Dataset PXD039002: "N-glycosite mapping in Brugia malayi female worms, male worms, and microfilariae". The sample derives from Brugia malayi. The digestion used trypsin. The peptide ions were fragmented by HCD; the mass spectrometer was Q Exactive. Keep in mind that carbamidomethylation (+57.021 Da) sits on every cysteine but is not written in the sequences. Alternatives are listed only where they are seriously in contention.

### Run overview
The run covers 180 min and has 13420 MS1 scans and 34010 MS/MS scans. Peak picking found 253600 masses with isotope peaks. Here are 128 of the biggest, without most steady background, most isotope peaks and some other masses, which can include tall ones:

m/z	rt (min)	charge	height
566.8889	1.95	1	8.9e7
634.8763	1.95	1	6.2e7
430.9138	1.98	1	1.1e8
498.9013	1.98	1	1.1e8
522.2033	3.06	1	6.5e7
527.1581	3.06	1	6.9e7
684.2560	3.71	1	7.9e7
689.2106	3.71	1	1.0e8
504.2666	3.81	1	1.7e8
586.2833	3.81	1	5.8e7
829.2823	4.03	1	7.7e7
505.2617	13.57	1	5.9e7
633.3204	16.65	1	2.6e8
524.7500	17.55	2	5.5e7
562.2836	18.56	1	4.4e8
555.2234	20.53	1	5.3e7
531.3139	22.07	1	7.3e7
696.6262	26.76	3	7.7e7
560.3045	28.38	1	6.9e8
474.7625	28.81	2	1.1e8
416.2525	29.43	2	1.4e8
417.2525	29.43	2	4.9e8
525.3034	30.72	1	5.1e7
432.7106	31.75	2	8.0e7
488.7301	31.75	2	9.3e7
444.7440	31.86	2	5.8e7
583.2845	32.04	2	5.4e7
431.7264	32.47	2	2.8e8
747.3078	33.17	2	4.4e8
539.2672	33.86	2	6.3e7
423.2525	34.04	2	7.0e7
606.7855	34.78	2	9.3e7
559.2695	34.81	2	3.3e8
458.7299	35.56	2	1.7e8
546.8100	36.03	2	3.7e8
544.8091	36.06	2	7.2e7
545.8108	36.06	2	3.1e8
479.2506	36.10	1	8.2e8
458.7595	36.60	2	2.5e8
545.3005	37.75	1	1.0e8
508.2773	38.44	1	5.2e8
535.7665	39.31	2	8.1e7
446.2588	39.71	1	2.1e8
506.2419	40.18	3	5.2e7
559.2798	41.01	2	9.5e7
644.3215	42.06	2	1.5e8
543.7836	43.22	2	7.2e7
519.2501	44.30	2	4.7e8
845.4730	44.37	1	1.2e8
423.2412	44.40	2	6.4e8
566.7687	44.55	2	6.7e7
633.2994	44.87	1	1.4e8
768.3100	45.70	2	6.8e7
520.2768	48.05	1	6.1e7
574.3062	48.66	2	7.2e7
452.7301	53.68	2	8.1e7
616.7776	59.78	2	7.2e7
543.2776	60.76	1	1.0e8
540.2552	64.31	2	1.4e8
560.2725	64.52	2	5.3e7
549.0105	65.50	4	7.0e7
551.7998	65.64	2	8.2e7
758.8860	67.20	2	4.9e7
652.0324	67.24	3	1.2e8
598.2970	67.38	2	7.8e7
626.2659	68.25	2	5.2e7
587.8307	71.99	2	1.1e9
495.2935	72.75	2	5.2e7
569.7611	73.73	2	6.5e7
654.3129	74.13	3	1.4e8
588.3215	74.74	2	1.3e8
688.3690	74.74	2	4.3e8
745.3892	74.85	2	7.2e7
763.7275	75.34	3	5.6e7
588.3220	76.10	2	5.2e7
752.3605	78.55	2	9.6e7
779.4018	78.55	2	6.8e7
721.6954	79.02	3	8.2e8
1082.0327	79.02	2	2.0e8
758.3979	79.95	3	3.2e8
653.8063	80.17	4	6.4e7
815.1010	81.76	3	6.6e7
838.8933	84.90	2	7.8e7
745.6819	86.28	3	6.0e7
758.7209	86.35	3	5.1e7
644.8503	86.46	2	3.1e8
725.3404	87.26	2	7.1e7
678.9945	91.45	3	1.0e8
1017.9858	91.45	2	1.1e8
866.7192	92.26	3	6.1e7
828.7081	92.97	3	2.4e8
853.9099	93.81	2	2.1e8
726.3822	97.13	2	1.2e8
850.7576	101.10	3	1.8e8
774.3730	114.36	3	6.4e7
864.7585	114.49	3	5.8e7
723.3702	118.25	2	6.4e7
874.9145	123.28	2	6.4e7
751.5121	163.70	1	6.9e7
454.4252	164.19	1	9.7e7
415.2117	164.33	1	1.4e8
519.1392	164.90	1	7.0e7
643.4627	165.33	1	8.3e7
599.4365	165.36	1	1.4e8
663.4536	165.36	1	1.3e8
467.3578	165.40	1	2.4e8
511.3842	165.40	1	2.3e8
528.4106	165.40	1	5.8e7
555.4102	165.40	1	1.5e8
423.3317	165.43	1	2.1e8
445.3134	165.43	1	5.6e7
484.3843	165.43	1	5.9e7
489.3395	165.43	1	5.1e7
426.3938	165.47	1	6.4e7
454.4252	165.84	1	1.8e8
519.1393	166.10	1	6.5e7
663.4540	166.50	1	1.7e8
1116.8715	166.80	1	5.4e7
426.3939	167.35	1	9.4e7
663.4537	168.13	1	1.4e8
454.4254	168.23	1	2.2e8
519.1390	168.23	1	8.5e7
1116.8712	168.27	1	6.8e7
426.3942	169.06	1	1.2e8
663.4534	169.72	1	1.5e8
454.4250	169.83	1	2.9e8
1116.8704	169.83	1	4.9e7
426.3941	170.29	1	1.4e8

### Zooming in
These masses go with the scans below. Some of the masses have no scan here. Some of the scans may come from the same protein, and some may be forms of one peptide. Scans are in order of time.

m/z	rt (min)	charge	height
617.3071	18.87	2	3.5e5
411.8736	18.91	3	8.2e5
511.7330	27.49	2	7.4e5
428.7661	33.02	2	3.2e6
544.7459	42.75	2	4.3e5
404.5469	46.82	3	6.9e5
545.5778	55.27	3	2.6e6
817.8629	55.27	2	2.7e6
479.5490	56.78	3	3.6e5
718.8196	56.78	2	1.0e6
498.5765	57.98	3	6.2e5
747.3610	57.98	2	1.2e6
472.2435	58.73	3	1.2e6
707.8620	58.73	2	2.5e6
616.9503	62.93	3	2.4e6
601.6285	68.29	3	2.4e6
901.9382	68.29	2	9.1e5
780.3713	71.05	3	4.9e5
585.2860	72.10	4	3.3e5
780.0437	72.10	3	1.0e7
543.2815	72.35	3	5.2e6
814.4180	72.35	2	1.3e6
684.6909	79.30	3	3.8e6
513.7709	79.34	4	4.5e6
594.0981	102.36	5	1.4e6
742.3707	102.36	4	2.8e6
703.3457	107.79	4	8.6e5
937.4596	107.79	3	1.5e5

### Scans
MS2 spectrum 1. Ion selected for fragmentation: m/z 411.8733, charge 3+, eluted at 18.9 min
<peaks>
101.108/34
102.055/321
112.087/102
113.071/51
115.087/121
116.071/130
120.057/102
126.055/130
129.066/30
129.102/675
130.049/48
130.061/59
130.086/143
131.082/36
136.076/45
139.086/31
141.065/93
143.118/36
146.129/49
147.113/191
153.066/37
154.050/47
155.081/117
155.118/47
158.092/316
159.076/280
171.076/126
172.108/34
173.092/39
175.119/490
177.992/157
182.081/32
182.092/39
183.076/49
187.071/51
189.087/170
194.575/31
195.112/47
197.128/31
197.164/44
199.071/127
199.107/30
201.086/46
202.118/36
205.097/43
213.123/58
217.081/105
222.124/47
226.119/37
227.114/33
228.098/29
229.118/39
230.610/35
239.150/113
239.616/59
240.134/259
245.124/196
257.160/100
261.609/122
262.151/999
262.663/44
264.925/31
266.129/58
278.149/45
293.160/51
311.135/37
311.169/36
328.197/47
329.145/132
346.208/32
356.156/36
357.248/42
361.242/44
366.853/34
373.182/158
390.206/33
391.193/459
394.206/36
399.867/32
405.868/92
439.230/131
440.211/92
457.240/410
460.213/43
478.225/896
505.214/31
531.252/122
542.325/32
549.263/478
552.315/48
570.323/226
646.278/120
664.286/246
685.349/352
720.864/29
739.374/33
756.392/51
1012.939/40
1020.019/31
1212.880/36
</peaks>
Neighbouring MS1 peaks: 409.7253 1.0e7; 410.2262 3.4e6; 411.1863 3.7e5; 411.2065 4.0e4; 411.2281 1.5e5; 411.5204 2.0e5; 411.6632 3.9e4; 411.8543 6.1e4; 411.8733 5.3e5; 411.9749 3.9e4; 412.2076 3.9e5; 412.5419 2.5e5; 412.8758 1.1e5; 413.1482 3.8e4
Candidate: KQAELDASESR
Confidence in the match: 99%
Peaks accounted for: 175.119 = y1; 262.151 = y2; 391.193 = y3; 478.225 = y4; 239.616 = y4++; 549.263 = y5; 664.286 = y6; 257.160 = b2; 328.197 = b3; 457.240 = b4; 570.323 = b5; 685.349 = b6; 756.392 = b7; 158.092 = y1-NH3; 245.124 = y2-NH3; 373.182 = y3-H2O; 460.213 = y4-H2O; 230.610 = y4-H2O++; 531.252 = y5-H2O; 266.129 = y5-H2O++; 646.278 = y6-H2O; 239.150 = b2-H2O; 240.134 = b2-NH3; 311.169 = b3-NH3; 439.230 = b4-H2O; 440.211 = b4-NH3; 552.315 = b5-H2O; 101.108 = a1; 542.325 = a5; 405.868 = precursor-H2O+++; 131.082 = internal AS-CO; 141.065 = internal AS-H2O; 159.076 = internal AS; 173.092 = internal AE-CO; 183.076 = internal AE-H2O; 187.071 = internal DA; 189.087 = internal SE-CO; 199.071 = internal SE-H2O; 201.086 = internal AE; 217.081 = internal SE; 229.118 = internal LD; 311.135 = internal QAE-H2O; 329.145 = internal QAE; 102.055 = imm. E; 112.087 = imm. R-NH3

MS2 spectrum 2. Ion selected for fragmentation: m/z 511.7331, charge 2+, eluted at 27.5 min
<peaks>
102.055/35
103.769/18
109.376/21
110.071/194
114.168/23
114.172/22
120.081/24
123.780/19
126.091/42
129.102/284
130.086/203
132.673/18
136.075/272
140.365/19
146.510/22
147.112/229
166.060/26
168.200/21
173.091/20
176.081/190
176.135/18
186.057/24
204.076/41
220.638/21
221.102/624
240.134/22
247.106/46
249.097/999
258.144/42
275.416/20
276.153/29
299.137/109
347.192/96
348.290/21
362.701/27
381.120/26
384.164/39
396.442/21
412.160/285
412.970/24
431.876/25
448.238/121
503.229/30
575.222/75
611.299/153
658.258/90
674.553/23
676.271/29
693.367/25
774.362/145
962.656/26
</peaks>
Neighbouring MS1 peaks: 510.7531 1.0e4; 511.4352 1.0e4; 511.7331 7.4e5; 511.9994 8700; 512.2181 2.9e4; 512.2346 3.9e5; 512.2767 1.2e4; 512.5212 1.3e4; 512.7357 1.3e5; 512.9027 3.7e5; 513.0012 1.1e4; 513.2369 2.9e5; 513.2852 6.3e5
Candidate: [Gln->pyro-Glu]-QHYYTAEK
Confidence in the match: 99%
Peaks accounted for: 147.112 = y1; 276.153 = y2; 347.192 = y3; 448.238 = y4; 611.299 = y5; 774.362 = y6; 249.097 = b2; 412.160 = b3; 575.222 = b4; 676.271 = b5; 129.102 = y1-H2O; 130.086 = y1-NH3; 258.144 = y2-H2O; 658.258 = b5-H2O; 221.102 = a2; 384.164 = a3; 173.091 = internal TA; 102.055 = imm. E; 110.071 = imm. H; 136.075 = imm. Y

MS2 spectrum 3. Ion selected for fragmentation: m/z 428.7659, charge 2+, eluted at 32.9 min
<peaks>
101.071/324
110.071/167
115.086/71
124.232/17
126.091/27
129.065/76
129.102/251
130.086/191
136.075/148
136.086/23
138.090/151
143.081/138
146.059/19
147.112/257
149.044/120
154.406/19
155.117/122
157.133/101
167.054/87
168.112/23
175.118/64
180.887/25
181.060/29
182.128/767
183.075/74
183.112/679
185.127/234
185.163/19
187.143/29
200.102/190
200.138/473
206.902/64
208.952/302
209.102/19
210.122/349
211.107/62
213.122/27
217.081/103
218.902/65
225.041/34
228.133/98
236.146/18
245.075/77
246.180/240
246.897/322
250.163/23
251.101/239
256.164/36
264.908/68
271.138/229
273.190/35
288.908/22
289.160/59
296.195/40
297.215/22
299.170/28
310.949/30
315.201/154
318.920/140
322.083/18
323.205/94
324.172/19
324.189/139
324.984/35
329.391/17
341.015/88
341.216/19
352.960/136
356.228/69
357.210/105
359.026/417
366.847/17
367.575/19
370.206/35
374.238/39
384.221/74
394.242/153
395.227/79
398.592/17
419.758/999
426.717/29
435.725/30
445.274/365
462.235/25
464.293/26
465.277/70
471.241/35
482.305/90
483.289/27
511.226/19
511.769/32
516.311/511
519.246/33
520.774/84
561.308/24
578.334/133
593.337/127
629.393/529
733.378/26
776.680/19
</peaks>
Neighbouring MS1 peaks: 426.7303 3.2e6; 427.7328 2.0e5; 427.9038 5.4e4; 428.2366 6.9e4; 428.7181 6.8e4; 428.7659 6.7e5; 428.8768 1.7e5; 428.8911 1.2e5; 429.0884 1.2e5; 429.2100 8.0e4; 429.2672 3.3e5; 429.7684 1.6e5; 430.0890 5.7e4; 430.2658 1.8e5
Candidate: QVLAAQVK
Confidence in the match: 99%
Peaks accounted for: 147.112 = y1; 246.180 = y2; 374.238 = y3; 445.274 = y4; 516.311 = y5; 629.393 = y6; 315.201 = y6++; 228.133 = b2; 341.216 = b3; 483.289 = b5; 129.102 = y1-H2O; 130.086 = y1-NH3; 356.228 = y3-H2O; 357.210 = y3-NH3; 210.122 = b2-H2O; 211.107 = b2-NH3; 323.205 = b3-H2O; 324.189 = b3-NH3; 394.242 = b4-H2O; 395.227 = b4-NH3; 465.277 = b5-H2O; 593.337 = b6-H2O; 101.071 = a1; 200.138 = a2; 419.758 = precursor-H2O++; 115.086 = internal AA-CO; 143.081 = internal AA; 157.133 = internal LA-CO; 185.127 = internal LA; 200.102 = internal AQ; 256.164 = internal LAA; 271.138 = internal AAQ; 299.170 = internal AQV; 370.206 = internal AAQV; 384.221 = internal LAAQ

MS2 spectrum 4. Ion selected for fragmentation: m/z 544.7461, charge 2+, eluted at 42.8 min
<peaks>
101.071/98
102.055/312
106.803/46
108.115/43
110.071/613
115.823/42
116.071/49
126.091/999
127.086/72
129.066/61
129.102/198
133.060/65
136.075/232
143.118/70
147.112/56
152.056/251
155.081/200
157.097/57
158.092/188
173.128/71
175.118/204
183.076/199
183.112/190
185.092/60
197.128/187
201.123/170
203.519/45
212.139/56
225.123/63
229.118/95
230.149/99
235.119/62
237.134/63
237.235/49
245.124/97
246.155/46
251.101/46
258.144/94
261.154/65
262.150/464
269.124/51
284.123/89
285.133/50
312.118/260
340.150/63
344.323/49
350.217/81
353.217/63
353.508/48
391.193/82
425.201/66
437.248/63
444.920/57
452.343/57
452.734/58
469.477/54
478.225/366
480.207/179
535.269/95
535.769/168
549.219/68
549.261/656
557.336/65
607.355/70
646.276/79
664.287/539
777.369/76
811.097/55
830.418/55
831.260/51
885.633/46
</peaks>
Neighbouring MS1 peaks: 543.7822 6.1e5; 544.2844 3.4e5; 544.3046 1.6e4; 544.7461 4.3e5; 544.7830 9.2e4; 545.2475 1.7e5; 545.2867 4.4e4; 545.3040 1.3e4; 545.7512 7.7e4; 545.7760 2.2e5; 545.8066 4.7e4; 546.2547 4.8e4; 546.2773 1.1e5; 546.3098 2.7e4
Against scan 1, this peptide measures about 145.12 Da lighter. The peaks in common include scan 1's y1, y2, y3, y4, y5 and y6. Moved by the same mass: scan 1's b3 to 183.076 (b2 here), b4 to 312.118 (b3 here), b5 to 425.201 (b4 here).
Candidate: [Gln->pyro-Glu]-QAELDASESR
Confidence in the match: 99%
Peaks accounted for: 175.118 = y1; 262.150 = y2; 391.193 = y3; 478.225 = y4; 549.261 = y5; 664.287 = y6; 777.369 = y7; 183.076 = b2; 312.118 = b3; 425.201 = b4; 158.092 = y1-NH3; 245.124 = y2-NH3; 646.276 = y6-H2O; 155.081 = a2; 284.123 = a3; 101.071 = imm. Q; 102.055 = imm. E

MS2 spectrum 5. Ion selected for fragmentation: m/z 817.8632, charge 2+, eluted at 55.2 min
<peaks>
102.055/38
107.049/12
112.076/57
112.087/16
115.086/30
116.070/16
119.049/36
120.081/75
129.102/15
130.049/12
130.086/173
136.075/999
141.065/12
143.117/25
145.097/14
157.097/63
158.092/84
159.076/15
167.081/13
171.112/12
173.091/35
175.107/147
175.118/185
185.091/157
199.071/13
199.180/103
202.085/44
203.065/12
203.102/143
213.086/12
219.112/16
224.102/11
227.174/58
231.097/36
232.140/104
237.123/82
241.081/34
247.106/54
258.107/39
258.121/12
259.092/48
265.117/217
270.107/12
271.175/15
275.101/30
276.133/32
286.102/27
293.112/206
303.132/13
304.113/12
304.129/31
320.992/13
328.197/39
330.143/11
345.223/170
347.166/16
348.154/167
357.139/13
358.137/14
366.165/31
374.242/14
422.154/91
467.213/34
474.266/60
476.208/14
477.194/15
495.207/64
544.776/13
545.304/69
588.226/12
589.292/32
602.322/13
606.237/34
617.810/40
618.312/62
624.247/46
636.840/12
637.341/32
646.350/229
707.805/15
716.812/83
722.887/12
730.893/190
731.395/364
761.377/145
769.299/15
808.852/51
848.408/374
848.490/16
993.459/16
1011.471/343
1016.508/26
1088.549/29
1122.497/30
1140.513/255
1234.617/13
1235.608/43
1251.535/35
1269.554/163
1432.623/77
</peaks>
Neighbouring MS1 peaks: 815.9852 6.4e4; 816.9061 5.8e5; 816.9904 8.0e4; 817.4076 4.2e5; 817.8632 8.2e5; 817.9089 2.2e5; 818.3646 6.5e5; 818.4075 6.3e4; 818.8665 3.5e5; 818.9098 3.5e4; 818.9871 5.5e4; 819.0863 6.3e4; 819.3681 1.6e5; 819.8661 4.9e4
Candidate: TTYEEYSDTAEGLR
Confidence in the match: 99%
Peaks accounted for: 175.118 = y1; 345.223 = y3; 474.266 = y4; 545.304 = y5; 646.350 = y6; 761.377 = y7; 848.408 = y8; 1011.471 = y9; 1140.513 = y10; 1269.554 = y11; 1432.623 = y12; 716.812 = y12++; 203.102 = b2; 366.165 = b3; 495.207 = b4; 624.247 = b5; 158.092 = y1-NH3; 271.175 = y2-NH3; 328.197 = y3-NH3; 993.459 = y9-H2O; 1122.497 = y10-H2O; 1251.535 = y11-H2O; 707.805 = y12-H2O++; 185.091 = b2-H2O; 348.154 = b3-H2O; 477.194 = b4-H2O; 606.237 = b5-H2O; 769.299 = b6-H2O; 175.107 = a2; 467.213 = a4; 808.852 = precursor-H2O++; 143.117 = internal GL-CO; 145.097 = internal TA-CO; 171.112 = internal GL; 173.091 = internal TA; 203.065 = internal SD; 231.097 = internal EE-CO; 237.123 = internal TY-CO; 241.081 = internal EE-H2O; 247.106 = internal TY-H2O; 258.107 = internal AEG; 259.092 = internal EE; 265.117 = internal TY; 275.101 = internal YE-H2O; 286.102 = internal SDT-H2O; 293.112 = internal YE; 304.113 = internal SDT; 422.154 = internal YEE; 102.055 = imm. E; 112.087 = imm. R-NH3; 136.075 = imm. Y

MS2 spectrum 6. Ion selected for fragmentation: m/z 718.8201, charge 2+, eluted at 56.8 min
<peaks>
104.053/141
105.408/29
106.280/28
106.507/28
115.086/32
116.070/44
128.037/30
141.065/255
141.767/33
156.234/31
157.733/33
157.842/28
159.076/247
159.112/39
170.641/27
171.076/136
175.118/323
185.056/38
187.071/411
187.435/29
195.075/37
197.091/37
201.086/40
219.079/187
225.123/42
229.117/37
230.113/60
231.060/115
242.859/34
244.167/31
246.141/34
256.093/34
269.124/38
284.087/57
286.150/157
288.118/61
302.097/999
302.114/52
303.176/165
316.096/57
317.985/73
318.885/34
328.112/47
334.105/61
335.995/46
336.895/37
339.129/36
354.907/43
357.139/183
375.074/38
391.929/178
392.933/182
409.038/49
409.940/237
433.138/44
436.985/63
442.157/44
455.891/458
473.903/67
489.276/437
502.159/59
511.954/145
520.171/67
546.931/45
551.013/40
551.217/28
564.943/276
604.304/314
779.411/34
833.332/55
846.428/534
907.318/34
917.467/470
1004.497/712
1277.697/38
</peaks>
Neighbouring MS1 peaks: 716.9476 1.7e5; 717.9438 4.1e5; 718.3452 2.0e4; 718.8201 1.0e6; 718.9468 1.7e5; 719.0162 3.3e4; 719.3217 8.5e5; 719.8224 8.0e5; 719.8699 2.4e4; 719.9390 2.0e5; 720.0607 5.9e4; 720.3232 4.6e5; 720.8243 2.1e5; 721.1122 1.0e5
Candidate: ADDMSAELDSVQR
Confidence in the match: 99%
Peaks accounted for: 175.118 = y1; 303.176 = y2; 489.276 = y4; 604.304 = y5; 846.428 = y7; 917.467 = y8; 1004.497 = y9; 187.071 = b2; 302.097 = b3; 433.138 = b4; 520.171 = b5; 833.332 = b8; 286.150 = y2-NH3; 284.087 = b3-H2O; 502.159 = b5-H2O; 159.076 = a2; 201.086 = internal AE; 219.079 = internal MS; 229.117 = internal LD; 231.060 = internal DD; 288.118 = internal SAE; 316.096 = internal DMS-H2O; 334.105 = internal DMS; 104.053 = imm. M

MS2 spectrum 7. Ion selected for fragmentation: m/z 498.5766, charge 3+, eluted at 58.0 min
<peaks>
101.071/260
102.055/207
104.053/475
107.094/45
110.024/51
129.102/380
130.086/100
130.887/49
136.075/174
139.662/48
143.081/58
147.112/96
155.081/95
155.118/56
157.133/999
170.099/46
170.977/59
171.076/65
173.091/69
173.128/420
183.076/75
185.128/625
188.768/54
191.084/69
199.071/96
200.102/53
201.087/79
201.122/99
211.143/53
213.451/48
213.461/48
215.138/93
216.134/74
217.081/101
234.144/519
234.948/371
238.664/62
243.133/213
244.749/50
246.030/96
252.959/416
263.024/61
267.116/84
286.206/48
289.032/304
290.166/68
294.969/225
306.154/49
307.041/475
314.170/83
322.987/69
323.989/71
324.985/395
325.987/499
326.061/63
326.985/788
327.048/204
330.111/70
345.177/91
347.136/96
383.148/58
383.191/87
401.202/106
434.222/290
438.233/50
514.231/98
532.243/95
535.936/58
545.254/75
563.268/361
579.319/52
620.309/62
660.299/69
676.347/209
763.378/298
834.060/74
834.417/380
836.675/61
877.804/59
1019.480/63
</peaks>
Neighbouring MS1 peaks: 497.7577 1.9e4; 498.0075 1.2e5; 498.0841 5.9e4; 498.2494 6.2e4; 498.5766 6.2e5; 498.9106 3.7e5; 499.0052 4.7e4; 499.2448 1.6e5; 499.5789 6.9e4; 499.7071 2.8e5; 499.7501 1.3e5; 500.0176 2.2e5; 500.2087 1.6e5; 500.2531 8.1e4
Candidate: ALESMQASLEAESK
Confidence in the match: 99%
Peaks accounted for: 147.112 = y1; 234.144 = y2; 434.222 = y4; 563.268 = y5; 676.347 = y6; 763.378 = y7; 834.417 = y8; 185.128 = b2; 314.170 = b3; 401.202 = b4; 532.243 = b5; 660.299 = b6; 129.102 = y1-H2O; 130.086 = y1-NH3; 216.134 = y2-H2O; 345.177 = y3-H2O; 173.091 = y3-H2O++; 545.254 = y5-H2O; 383.191 = b4-H2O; 514.231 = b5-H2O; 157.133 = a2; 347.136 = internal SMQ; 101.071 = imm. Q; 102.055 = imm. E; 104.053 = imm. M

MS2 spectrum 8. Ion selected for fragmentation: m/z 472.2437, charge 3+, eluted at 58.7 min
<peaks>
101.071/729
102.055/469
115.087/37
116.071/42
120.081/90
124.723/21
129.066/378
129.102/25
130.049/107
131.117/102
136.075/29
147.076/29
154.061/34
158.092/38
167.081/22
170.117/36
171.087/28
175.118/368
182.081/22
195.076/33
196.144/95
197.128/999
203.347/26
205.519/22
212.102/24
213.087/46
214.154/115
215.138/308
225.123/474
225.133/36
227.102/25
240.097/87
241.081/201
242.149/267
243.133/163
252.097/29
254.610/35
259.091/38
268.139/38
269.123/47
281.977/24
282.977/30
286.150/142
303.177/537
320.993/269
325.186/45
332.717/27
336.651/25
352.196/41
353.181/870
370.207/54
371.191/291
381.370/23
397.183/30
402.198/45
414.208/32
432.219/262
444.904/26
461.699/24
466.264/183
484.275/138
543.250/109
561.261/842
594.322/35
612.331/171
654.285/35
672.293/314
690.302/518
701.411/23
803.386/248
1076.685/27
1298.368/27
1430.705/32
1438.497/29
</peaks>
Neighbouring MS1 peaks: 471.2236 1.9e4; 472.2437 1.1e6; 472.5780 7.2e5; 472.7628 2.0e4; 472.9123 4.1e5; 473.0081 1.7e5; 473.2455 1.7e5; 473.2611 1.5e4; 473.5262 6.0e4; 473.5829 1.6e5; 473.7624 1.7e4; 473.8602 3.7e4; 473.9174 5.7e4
Candidate: EIQLQIEEEQR
Confidence in the match: 99%
Peaks accounted for: 175.118 = y1; 303.177 = y2; 432.219 = y3; 561.261 = y4; 690.302 = y5; 803.386 = y6; 402.198 = y6++; 243.133 = b2; 371.191 = b3; 484.275 = b4; 612.331 = b5; 158.092 = y1-NH3; 286.150 = y2-NH3; 414.208 = y3-H2O; 543.250 = y4-H2O; 672.293 = y5-H2O; 336.651 = y5-H2O++; 225.123 = b2-H2O; 353.181 = b3-H2O; 466.264 = b4-H2O; 594.322 = b5-H2O; 102.055 = a1; 215.138 = a2; 214.154 = internal IQ-CO; 241.081 = internal EE-H2O; 242.149 = internal IQ; 259.091 = internal EE; 370.207 = internal QLQ; 101.071 = imm. Q

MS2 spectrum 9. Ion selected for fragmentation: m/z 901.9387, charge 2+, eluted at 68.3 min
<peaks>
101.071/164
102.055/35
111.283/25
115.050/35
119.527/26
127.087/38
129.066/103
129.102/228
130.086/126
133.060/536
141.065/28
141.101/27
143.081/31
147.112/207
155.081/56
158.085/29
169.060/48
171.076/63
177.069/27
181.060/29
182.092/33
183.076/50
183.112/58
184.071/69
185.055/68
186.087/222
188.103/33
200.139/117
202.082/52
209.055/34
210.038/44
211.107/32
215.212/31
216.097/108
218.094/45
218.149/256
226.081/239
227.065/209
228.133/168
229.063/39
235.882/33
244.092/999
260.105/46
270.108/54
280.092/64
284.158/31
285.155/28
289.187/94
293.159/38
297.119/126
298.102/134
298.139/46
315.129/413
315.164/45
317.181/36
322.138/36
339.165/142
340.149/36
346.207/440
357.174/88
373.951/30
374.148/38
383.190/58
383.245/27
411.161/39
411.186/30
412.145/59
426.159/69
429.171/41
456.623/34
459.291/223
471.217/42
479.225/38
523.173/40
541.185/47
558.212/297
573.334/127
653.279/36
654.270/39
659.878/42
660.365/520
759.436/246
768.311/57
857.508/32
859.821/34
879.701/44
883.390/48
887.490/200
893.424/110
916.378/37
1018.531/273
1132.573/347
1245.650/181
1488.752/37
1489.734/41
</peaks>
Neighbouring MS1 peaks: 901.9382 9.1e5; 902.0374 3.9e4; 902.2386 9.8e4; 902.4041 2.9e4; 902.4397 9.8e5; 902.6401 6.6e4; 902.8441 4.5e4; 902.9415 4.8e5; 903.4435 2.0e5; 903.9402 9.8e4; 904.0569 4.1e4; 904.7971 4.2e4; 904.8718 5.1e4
Candidate: DQANELNMQVSNLGAAK
Confidence in the match: 99%
Peaks accounted for: 147.112 = y1; 218.149 = y2; 289.187 = y3; 346.207 = y4; 459.291 = y5; 573.334 = y6; 660.365 = y7; 759.436 = y8; 887.490 = y9; 1018.531 = y10; 1132.573 = y11; 1245.650 = y12; 1488.752 = y14; 244.092 = b2; 315.129 = b3; 429.171 = b4; 558.212 = b5; 916.378 = b8; 129.102 = y1-H2O; 130.086 = y1-NH3; 200.139 = y2-H2O; 226.081 = b2-H2O; 227.065 = b2-NH3; 297.119 = b3-H2O; 298.102 = b3-NH3; 411.161 = b4-H2O; 412.145 = b4-NH3; 541.185 = b5-NH3; 654.270 = b6-NH3; 768.311 = b7-NH3; 216.097 = a2; 893.424 = precursor-NH3++; 129.066 = internal GA; 143.081 = internal AA; 184.071 = internal SN-H2O; 186.087 = internal AN; 202.082 = internal SN; 228.133 = internal LN; 260.105 = internal MQ; 285.155 = internal NLG; 315.164 = internal QVS; 339.165 = internal NEL-H2O; 357.174 = internal NEL; 374.148 = internal NMQ; 471.217 = internal NELN; 101.071 = imm. Q; 102.055 = imm. E

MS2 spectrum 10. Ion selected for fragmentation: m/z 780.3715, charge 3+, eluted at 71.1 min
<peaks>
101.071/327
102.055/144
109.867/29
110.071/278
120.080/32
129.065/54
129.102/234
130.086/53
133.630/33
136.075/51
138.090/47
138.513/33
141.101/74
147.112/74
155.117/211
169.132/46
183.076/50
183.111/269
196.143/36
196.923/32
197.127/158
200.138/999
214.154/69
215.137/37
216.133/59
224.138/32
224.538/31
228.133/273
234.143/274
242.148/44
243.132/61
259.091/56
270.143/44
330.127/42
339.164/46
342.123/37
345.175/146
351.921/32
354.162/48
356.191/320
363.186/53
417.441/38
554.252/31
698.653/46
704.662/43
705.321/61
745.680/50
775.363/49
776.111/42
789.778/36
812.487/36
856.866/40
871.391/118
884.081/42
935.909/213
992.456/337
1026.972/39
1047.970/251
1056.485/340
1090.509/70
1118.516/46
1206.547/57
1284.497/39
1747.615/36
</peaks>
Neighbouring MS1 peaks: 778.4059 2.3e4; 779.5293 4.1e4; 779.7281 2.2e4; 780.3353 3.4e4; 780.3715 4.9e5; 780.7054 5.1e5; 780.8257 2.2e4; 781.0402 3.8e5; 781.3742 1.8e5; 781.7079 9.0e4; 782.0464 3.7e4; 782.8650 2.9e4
Candidate: NLQIEAEQAHN[Deamidated]NLEEEIESK
Confidence in the match: 70%
Lower-ranked matches: NLQIEAEQ[Deamidated]AHNNLEEEIESK (confidence 10%); NLQIEAEQAHNN[Deamidated]LEEEIESK (confidence 10%)
Fragments explained for the leading candidate: 147.112 = y1; 234.143 = y2; 363.186 = y3; 871.391 = y15++; 935.909 = y16++; 992.456 = y17++; 1056.485 = y18++; 704.662 = y18+++; 228.133 = b2; 356.191 = b3; 129.102 = y1-H2O; 130.086 = y1-NH3; 216.133 = y2-H2O; 345.175 = y3-H2O; 1047.970 = y18-NH3++; 339.164 = b3-NH3; 200.138 = a2; 214.154 = internal LQ-CO; 215.137 = internal IE-CO; 242.148 = internal LQ; 243.132 = internal IE; 259.091 = internal EE; 330.127 = internal EAE; 101.071 = imm. Q; 102.055 = imm. E; 110.071 = imm. H

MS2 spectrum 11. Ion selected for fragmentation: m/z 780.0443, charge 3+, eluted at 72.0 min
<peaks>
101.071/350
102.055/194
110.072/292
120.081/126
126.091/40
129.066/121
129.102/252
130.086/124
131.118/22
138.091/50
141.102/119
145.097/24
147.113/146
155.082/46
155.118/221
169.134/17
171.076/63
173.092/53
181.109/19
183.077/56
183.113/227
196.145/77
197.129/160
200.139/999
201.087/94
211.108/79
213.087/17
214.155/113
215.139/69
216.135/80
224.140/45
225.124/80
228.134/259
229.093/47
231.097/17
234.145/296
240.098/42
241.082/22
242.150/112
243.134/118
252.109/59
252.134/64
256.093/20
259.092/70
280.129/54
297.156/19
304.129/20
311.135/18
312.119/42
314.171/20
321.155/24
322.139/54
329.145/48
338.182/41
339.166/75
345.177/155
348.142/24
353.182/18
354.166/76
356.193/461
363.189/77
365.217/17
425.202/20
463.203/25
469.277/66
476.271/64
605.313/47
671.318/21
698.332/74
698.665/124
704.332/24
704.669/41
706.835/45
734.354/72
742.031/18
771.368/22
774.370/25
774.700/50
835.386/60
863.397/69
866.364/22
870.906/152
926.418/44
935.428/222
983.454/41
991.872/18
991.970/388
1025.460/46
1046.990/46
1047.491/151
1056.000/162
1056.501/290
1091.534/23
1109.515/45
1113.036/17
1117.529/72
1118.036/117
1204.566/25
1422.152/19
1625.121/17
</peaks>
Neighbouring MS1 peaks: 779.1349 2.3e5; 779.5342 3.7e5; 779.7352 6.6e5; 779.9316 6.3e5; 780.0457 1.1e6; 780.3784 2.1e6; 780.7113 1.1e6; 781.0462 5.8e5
Candidate: NLQIEAEQAHNNLEEEIESK
Confidence in the match: 99%
Peaks accounted for: 147.113 = y1; 234.145 = y2; 363.189 = y3; 476.271 = y4; 605.313 = y5; 734.354 = y6; 863.397 = y7; 1204.566 = y10; 671.318 = y11++; 706.835 = y12++; 835.386 = y14++; 870.906 = y15++; 935.428 = y16++; 991.970 = y17++; 1056.000 = y18++; 704.332 = y18+++; 742.031 = y19+++; 228.134 = b2; 356.193 = b3; 469.277 = b4; 129.102 = y1-H2O; 130.086 = y1-NH3; 216.135 = y2-H2O; 345.177 = y3-H2O; 173.092 = y3-H2O++; 926.418 = y16-H2O++; 983.454 = y17-NH3++; 1046.990 = y18-H2O++; 1047.491 = y18-NH3++; 211.108 = b2-NH3; 338.182 = b3-H2O; 339.166 = b3-NH3; 1117.529 = b10-NH3; 200.139 = a2; 774.370 = precursor-NH3+++; 183.077 = internal EA-H2O; 201.087 = internal EA; 214.155 = internal LQ-CO; 215.139 = internal IE-CO; 225.124 = internal IE-H2O; 229.093 = internal NN; 231.097 = internal EE-CO; 241.082 = internal EE-H2O; 242.150 = internal LQ; 243.134 = internal IE; 252.109 = internal HN; 259.092 = internal EE; 311.135 = internal AEQ-H2O; 314.171 = internal IEA; 329.145 = internal AEQ; 101.071 = imm. Q; 102.055 = imm. E; 110.072 = imm. H; 704.669 = y18+++ 13C; 774.700 = precursor-NH3+++ 13C; 1056.501 = y18++ 13C

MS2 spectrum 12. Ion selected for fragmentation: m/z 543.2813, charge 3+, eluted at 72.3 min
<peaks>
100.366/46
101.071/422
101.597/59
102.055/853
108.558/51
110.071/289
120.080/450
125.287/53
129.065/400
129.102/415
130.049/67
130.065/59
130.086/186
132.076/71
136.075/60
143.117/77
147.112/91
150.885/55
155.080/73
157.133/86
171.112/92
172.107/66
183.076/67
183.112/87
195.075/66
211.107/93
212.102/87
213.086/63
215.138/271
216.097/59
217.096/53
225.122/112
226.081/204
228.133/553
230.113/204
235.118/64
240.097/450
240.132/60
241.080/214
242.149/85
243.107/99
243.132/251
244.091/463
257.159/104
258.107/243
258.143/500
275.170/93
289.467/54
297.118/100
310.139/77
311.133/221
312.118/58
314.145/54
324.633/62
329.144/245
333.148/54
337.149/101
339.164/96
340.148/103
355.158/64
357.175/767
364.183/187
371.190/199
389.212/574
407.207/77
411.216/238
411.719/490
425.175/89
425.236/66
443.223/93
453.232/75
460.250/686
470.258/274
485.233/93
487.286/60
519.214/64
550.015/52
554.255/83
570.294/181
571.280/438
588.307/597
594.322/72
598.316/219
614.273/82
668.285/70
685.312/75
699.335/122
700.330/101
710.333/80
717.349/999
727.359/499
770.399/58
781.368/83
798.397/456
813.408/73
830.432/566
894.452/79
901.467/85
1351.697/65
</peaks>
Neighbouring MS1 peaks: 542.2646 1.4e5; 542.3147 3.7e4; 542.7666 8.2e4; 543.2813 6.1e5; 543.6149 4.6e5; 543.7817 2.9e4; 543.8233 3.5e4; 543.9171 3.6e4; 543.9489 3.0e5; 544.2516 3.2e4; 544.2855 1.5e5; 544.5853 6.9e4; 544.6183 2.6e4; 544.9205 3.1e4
Candidate: INELQEALEQANQK
Confidence in the match: 99%
Peaks accounted for: 147.112 = y1; 275.170 = y2; 389.212 = y3; 460.250 = y4; 588.307 = y5; 717.349 = y6; 830.432 = y7; 901.467 = y8; 228.133 = b2; 357.175 = b3; 470.258 = b4; 598.316 = b5; 727.359 = b6; 798.397 = b7; 129.102 = y1-H2O; 130.086 = y1-NH3; 257.159 = y2-H2O; 258.143 = y2-NH3; 443.223 = y4-NH3; 571.280 = y5-NH3; 699.335 = y6-H2O; 813.408 = y7-NH3; 407.207 = y7-NH3++; 211.107 = b2-NH3; 339.164 = b3-H2O; 340.148 = b3-NH3; 453.232 = b4-NH3; 710.333 = b6-NH3; 781.368 = b7-NH3; 894.452 = b8-NH3; 770.399 = a7; 215.138 = internal EL-CO; 216.097 = internal NE-CO; 225.122 = internal EL-H2O; 226.081 = internal NE-H2O; 230.113 = internal QE-CO; 240.097 = internal QE-H2O; 242.149 = internal LQ; 243.107 = internal NQ; 243.132 = internal EL; 244.091 = internal NE; 258.107 = internal QE; 311.133 = internal QEA-H2O; 314.145 = internal QAN; 329.144 = internal QEA; 371.190 = internal ELQ; 485.233 = internal NELQ; 101.071 = imm. Q; 102.055 = imm. E

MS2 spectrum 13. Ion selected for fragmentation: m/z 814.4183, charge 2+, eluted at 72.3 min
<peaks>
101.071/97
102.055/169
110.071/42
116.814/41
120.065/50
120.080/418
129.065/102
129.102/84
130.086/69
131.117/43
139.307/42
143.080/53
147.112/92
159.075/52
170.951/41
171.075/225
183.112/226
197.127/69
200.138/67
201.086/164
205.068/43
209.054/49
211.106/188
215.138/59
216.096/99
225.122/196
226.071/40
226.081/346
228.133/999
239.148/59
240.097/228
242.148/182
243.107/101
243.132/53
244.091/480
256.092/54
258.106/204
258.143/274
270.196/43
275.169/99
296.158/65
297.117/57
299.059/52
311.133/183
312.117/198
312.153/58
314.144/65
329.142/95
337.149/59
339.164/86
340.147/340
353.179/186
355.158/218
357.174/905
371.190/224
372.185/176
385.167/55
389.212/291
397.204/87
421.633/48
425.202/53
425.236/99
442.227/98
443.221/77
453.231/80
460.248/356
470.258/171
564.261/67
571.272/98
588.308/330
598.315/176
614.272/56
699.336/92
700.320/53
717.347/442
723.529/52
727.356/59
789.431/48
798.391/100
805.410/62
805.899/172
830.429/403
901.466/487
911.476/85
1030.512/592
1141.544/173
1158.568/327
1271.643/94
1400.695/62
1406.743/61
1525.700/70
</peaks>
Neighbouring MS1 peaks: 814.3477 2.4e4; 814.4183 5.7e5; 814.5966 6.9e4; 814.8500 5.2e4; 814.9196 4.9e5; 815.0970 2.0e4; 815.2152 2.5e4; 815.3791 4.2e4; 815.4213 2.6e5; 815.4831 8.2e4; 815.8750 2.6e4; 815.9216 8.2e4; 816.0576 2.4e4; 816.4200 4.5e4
Same neutral mass as scan 12, in a different charge state and at about the same time. The peaks in common include that scan's y1, y2, y3, y4, y5, y6, y7 and y8.
Candidate: INELQEALEQANQK
Confidence in the match: 99%
Peaks accounted for: 147.112 = y1; 275.169 = y2; 389.212 = y3; 460.248 = y4; 588.308 = y5; 717.347 = y6; 830.429 = y7; 901.466 = y8; 1030.512 = y9; 1158.568 = y10; 1271.643 = y11; 1400.695 = y12; 228.133 = b2; 357.174 = b3; 470.258 = b4; 598.315 = b5; 727.356 = b6; 798.391 = b7; 911.476 = b8; 129.102 = y1-H2O; 130.086 = y1-NH3; 258.143 = y2-NH3; 372.185 = y3-NH3; 443.221 = y4-NH3; 699.336 = y6-H2O; 700.320 = y6-NH3; 1141.544 = y10-NH3; 211.106 = b2-NH3; 339.164 = b3-H2O; 340.147 = b3-NH3; 453.231 = b4-NH3; 200.138 = a2; 805.410 = precursor-H2O++; 805.899 = precursor-NH3++; 201.086 = internal EA; 215.138 = internal EL-CO; 216.096 = internal NE-CO; 225.122 = internal EL-H2O; 226.081 = internal NE-H2O; 240.097 = internal QE-H2O; 242.148 = internal LQ; 243.107 = internal NQ; 243.132 = internal EL; 244.091 = internal NE; 258.106 = internal QE; 311.133 = internal QEA-H2O; 314.144 = internal QAN; 329.142 = internal QEA; 353.179 = internal ELQ-H2O; 371.190 = internal ELQ; 442.227 = internal LQEA; 101.071 = imm. Q; 102.055 = imm. E

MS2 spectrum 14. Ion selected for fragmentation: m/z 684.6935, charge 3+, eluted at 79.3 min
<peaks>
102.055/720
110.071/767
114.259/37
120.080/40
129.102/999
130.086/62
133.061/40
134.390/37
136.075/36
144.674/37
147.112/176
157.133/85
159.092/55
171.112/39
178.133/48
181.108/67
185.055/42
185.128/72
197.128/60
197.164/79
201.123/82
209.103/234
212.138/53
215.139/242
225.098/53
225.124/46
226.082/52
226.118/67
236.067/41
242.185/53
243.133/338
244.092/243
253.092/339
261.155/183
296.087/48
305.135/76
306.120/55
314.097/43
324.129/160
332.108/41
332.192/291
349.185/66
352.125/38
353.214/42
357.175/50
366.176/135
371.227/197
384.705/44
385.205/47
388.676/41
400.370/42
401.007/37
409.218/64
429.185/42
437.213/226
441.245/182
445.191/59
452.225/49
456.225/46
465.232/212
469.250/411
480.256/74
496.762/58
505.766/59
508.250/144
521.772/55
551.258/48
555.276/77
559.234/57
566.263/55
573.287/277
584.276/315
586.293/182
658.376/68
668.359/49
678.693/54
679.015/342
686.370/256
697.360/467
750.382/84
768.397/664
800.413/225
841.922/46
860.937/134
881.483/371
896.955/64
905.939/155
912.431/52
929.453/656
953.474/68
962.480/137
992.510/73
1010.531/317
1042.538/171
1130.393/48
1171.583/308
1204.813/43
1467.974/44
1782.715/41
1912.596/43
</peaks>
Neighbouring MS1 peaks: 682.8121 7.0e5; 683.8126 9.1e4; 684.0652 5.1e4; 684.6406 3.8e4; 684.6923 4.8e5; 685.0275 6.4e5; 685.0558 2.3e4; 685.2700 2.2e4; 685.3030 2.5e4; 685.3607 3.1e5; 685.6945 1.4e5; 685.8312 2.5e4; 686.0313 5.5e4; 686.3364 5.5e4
Candidate: KLESDINELEIALDHANK
Confidence in the match: 99%
Peaks accounted for: 147.112 = y1; 261.155 = y2; 332.192 = y3; 469.250 = y4; 584.276 = y5; 697.360 = y6; 349.185 = y6++; 768.397 = y7; 384.705 = y7++; 881.483 = y8; 441.245 = y8++; 1010.531 = y9; 505.766 = y9++; 905.939 = y16++; 962.480 = y17++; 242.185 = b2; 371.227 = b3; 573.287 = b5; 686.370 = b6; 800.413 = b7; 929.453 = b8; 465.232 = b8++; 1042.538 = b9; 521.772 = b9++; 1171.583 = b10; 586.293 = b10++; 860.937 = b15++; 953.474 = b17++; 129.102 = y1-H2O; 130.086 = y1-NH3; 452.225 = y4-NH3; 566.263 = y5-H2O; 750.382 = y7-H2O; 992.510 = y9-H2O; 496.762 = y9-H2O++; 353.214 = b3-H2O; 555.276 = b5-H2O; 668.359 = b6-H2O; 912.431 = b8-NH3; 456.225 = b8-H2O++; 658.376 = a6; 678.693 = precursor-H2O+++; 679.015 = precursor-NH3+++; 157.133 = internal IA-CO; 181.108 = internal HA-CO; 185.128 = internal IA; 209.103 = internal HA; 215.139 = internal LE-CO; 225.098 = internal DH-CO; 225.124 = internal LE-H2O; 226.082 = internal NE-H2O; 243.133 = internal LE; 244.092 = internal NE; 253.092 = internal DH; 314.097 = internal ESD-H2O; 324.129 = internal DHA; 332.108 = internal ESD; 357.175 = internal INE; 366.176 = internal LDH; 437.213 = internal ALDH; 445.191 = internal LESD; 102.055 = imm. E; 110.071 = imm. H

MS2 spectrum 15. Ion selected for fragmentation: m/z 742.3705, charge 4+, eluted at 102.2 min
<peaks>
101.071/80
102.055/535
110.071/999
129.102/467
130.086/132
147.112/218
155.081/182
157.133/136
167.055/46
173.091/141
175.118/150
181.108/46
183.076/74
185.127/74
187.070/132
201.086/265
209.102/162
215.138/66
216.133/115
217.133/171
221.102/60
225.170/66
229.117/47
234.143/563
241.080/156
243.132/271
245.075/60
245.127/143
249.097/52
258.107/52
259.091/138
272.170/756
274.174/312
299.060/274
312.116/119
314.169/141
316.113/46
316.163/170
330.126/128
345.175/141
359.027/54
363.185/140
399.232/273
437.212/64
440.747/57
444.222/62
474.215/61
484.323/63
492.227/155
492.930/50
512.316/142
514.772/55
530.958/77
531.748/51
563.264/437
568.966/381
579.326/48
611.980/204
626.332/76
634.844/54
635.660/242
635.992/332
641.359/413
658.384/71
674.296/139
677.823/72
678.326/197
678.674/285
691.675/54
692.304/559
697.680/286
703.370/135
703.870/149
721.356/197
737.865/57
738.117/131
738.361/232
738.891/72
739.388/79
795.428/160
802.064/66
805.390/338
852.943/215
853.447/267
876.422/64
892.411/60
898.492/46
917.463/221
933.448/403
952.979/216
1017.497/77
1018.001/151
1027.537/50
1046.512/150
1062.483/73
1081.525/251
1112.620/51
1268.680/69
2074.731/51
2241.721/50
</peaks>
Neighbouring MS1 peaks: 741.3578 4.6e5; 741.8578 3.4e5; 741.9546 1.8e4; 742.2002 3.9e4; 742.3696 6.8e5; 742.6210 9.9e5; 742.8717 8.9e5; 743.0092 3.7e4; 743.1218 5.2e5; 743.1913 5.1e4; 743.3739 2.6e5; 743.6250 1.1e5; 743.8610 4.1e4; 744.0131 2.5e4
Candidate: RLEIEKEELQHALDEAEGALEAEESK
Confidence in the match: 99%
Peaks accounted for: 147.112 = y1; 234.143 = y2; 363.185 = y3; 492.227 = y4; 563.264 = y5; 692.304 = y6; 805.390 = y7; 876.422 = y8; 933.448 = y9; 1062.483 = y10; 531.748 = y10++; 399.232 = b3; 512.316 = b4; 641.359 = b5; 898.492 = b7; 1027.537 = b8; 1268.680 = b10; 634.844 = b10++; 703.370 = b11++; 738.891 = b12++; 492.930 = b12+++; 795.428 = b13++; 852.943 = b14++; 568.966 = b14+++; 917.463 = b15++; 611.980 = b15+++; 952.979 = b16++; 635.660 = b16+++; 1017.497 = b17++; 678.674 = b17+++; 697.680 = b18+++; 1081.525 = b19++; 721.356 = b19+++; 802.064 = b21+++; 129.102 = y1-H2O; 130.086 = y1-NH3; 216.133 = y2-H2O; 345.175 = y3-H2O; 173.091 = y3-H2O++; 474.215 = y4-H2O; 674.296 = y6-H2O; 440.747 = b7-H2O++; 626.332 = b10-NH3++; 484.323 = a4; 737.865 = precursor-H2O++++; 738.117 = precursor-NH3++++; 157.133 = internal AL-CO; 181.108 = internal HA-CO; 183.076 = internal EA-H2O; 185.127 = internal AL; 187.070 = internal EG; 201.086 = internal EA; 209.102 = internal HA; 215.138 = internal LE-CO; 229.117 = internal LD; 241.080 = internal EE-H2O; 243.132 = internal LE; 245.075 = internal DE; 258.107 = internal AEG; 259.091 = internal EE; 312.116 = internal EAE-H2O; 314.169 = internal ALE; 316.113 = internal DEA; 330.126 = internal EAE; 437.212 = internal HALD; 101.071 = imm. Q; 102.055 = imm. E; 110.071 = imm. H; 635.992 = b16+++ 13C; 703.870 = b11++ 13C; 739.388 = b12++ 13C; 853.447 = b14++ 13C; 1018.001 = b17++ 13C

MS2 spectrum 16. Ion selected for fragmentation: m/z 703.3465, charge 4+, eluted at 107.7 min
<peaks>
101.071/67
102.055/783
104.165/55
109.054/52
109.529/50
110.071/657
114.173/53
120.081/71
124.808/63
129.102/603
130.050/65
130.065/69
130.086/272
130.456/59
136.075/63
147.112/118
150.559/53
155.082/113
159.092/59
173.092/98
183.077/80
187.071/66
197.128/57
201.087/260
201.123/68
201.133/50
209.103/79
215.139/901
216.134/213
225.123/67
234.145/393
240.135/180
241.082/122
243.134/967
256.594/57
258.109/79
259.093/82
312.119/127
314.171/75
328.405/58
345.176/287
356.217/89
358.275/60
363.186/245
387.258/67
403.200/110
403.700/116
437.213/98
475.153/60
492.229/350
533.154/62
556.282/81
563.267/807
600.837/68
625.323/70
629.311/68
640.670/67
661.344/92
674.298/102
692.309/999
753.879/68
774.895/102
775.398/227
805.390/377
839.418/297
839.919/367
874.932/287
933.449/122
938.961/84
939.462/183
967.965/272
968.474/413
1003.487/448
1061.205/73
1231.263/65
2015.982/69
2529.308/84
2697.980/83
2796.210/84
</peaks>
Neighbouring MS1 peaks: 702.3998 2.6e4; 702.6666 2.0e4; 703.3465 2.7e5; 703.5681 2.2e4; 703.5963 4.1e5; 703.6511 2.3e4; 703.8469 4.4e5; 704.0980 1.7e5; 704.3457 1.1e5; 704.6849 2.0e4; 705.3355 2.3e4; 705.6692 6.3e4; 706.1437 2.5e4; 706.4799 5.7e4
Against scan 15, the neutral mass is about 156.10 Da lighter. Recurring here: that scan's y1, y2, y3, y4, y5, y6, y7 and y9. Shifted by that mass, divided by the ion's charge: that scan's b3 to 243.134 (b2 here), b4 to 356.217 (b3 here), b11++ to 625.323 (b10++ here), b14++ to 774.895 (b13++ here), b15++ to 839.418 (b14++ here).
Candidate: LEIEKEELQHALDEAEGALEAEESK
Confidence in the match: 99%
Peaks accounted for: 147.112 = y1; 234.145 = y2; 363.186 = y3; 492.229 = y4; 563.267 = y5; 692.309 = y6; 805.390 = y7; 403.200 = y7++; 933.449 = y9; 243.134 = b2; 356.217 = b3; 625.323 = b10++; 774.895 = b13++; 839.418 = b14++; 874.932 = b15++; 939.462 = b16++; 967.965 = b17++; 1003.487 = b18++; 129.102 = y1-H2O; 130.086 = y1-NH3; 216.134 = y2-H2O; 345.176 = y3-H2O; 173.092 = y3-H2O++; 674.298 = y6-H2O; 225.123 = b2-H2O; 215.139 = a2; 183.077 = internal EA-H2O; 187.071 = internal EG; 201.087 = internal EA; 209.103 = internal HA; 241.082 = internal EE-H2O; 258.109 = internal AEG; 259.093 = internal EE; 314.171 = internal ALE; 437.213 = internal HALD; 101.071 = imm. Q; 102.055 = imm. E; 110.071 = imm. H; 839.919 = b14++ 13C; 968.474 = b17++ 13C

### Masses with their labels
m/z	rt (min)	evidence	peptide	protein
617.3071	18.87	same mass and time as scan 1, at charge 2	KQAELDASESR	Myosin heavy chain B (MHC B), putative (A0A4E9FJB5)
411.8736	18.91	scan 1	KQAELDASESR	Myosin heavy chain B (MHC B), putative (A0A4E9FJB5)
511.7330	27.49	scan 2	[Gln->pyro-Glu]-QHYYTAEK	Myosin heavy chain B (MHC B), putative (A0A4E9FJB5)
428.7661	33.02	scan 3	QVLAAQVK	Myosin heavy chain B (MHC B), putative (A0A4E9FJB5)
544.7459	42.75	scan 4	[Gln->pyro-Glu]-QAELDASESR	Myosin heavy chain B (MHC B), putative (A0A4E9FJB5)
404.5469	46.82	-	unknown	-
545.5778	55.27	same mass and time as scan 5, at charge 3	TTYEEYSDTAEGLR	Myosin heavy chain B (MHC B), putative (A0A4E9FJB5)
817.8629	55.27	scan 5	TTYEEYSDTAEGLR	Myosin heavy chain B (MHC B), putative (A0A4E9FJB5)
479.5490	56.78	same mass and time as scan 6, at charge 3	ADDMSAELDSVQR	Myosin heavy chain B (MHC B), putative (A0A4E9FJB5)
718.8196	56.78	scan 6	ADDMSAELDSVQR	Myosin heavy chain B (MHC B), putative (A0A4E9FJB5)
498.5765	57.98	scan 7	ALESMQASLEAESK	Myosin heavy chain B (MHC B), putative (A0A4E9FJB5)
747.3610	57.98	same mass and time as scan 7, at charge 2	ALESMQASLEAESK	Myosin heavy chain B (MHC B), putative (A0A4E9FJB5)
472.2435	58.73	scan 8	EIQLQIEEEQR	Myosin heavy chain B (MHC B), putative (A0A4E9FJB5)
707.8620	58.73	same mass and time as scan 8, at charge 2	EIQLQIEEEQR	Myosin heavy chain B (MHC B), putative (A0A4E9FJB5)
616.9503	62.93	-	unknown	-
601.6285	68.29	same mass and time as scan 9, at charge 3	DQANELNMQVSNLGAAK	Myosin heavy chain B (MHC B), putative (A0A4E9FJB5)
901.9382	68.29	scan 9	DQANELNMQVSNLGAAK	Myosin heavy chain B (MHC B), putative (A0A4E9FJB5)
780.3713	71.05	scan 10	NLQIEAEQAHN[Deamidated]NLEEEIESK (site uncertain)	Myosin heavy chain B (MHC B), putative (A0A4E9FJB5)
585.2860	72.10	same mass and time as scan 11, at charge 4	NLQIEAEQAHNNLEEEIESK	Myosin heavy chain B (MHC B), putative (A0A4E9FJB5)
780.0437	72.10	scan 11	NLQIEAEQAHNNLEEEIESK	Myosin heavy chain B (MHC B), putative (A0A4E9FJB5)
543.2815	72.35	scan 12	INELQEALEQANQK	Myosin heavy chain B (MHC B), putative (A0A4E9FJB5)
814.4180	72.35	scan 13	INELQEALEQANQK	Myosin heavy chain B (MHC B), putative (A0A4E9FJB5)
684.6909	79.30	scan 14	KLESDINELEIALDHANK	Myosin heavy chain B (MHC B), putative (A0A4E9FJB5)
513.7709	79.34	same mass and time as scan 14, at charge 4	KLESDINELEIALDHANK	Myosin heavy chain B (MHC B), putative (A0A4E9FJB5)
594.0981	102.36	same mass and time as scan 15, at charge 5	RLEIEKEELQHALDEAEGALEAEESK	Myosin heavy chain B (MHC B), putative (A0A4E9FJB5)
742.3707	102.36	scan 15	RLEIEKEELQHALDEAEGALEAEESK	Myosin heavy chain B (MHC B), putative (A0A4E9FJB5)
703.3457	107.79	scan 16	LEIEKEELQHALDEAEGALEAEESK	Myosin heavy chain B (MHC B), putative (A0A4E9FJB5)
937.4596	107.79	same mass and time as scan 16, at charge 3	LEIEKEELQHALDEAEGALEAEESK	Myosin heavy chain B (MHC B), putative (A0A4E9FJB5)

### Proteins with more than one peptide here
- Scans 1, 2, 3, 4, 5, 6, 7, 8, 9, 10, 11, 12, 13, 14, 15 and 16: 14 peptides of Myosin heavy chain B (MHC B), putative (Bm3307, A0A4E9FJB5). These scans cover residues 1341-1368, 1411-1424, 1474-1486, 1500-1513, 1546-1571, 1607-1620, 1631-1648, 1666-1676, 1683-1690 and 1714-1741 of its 1970 residues.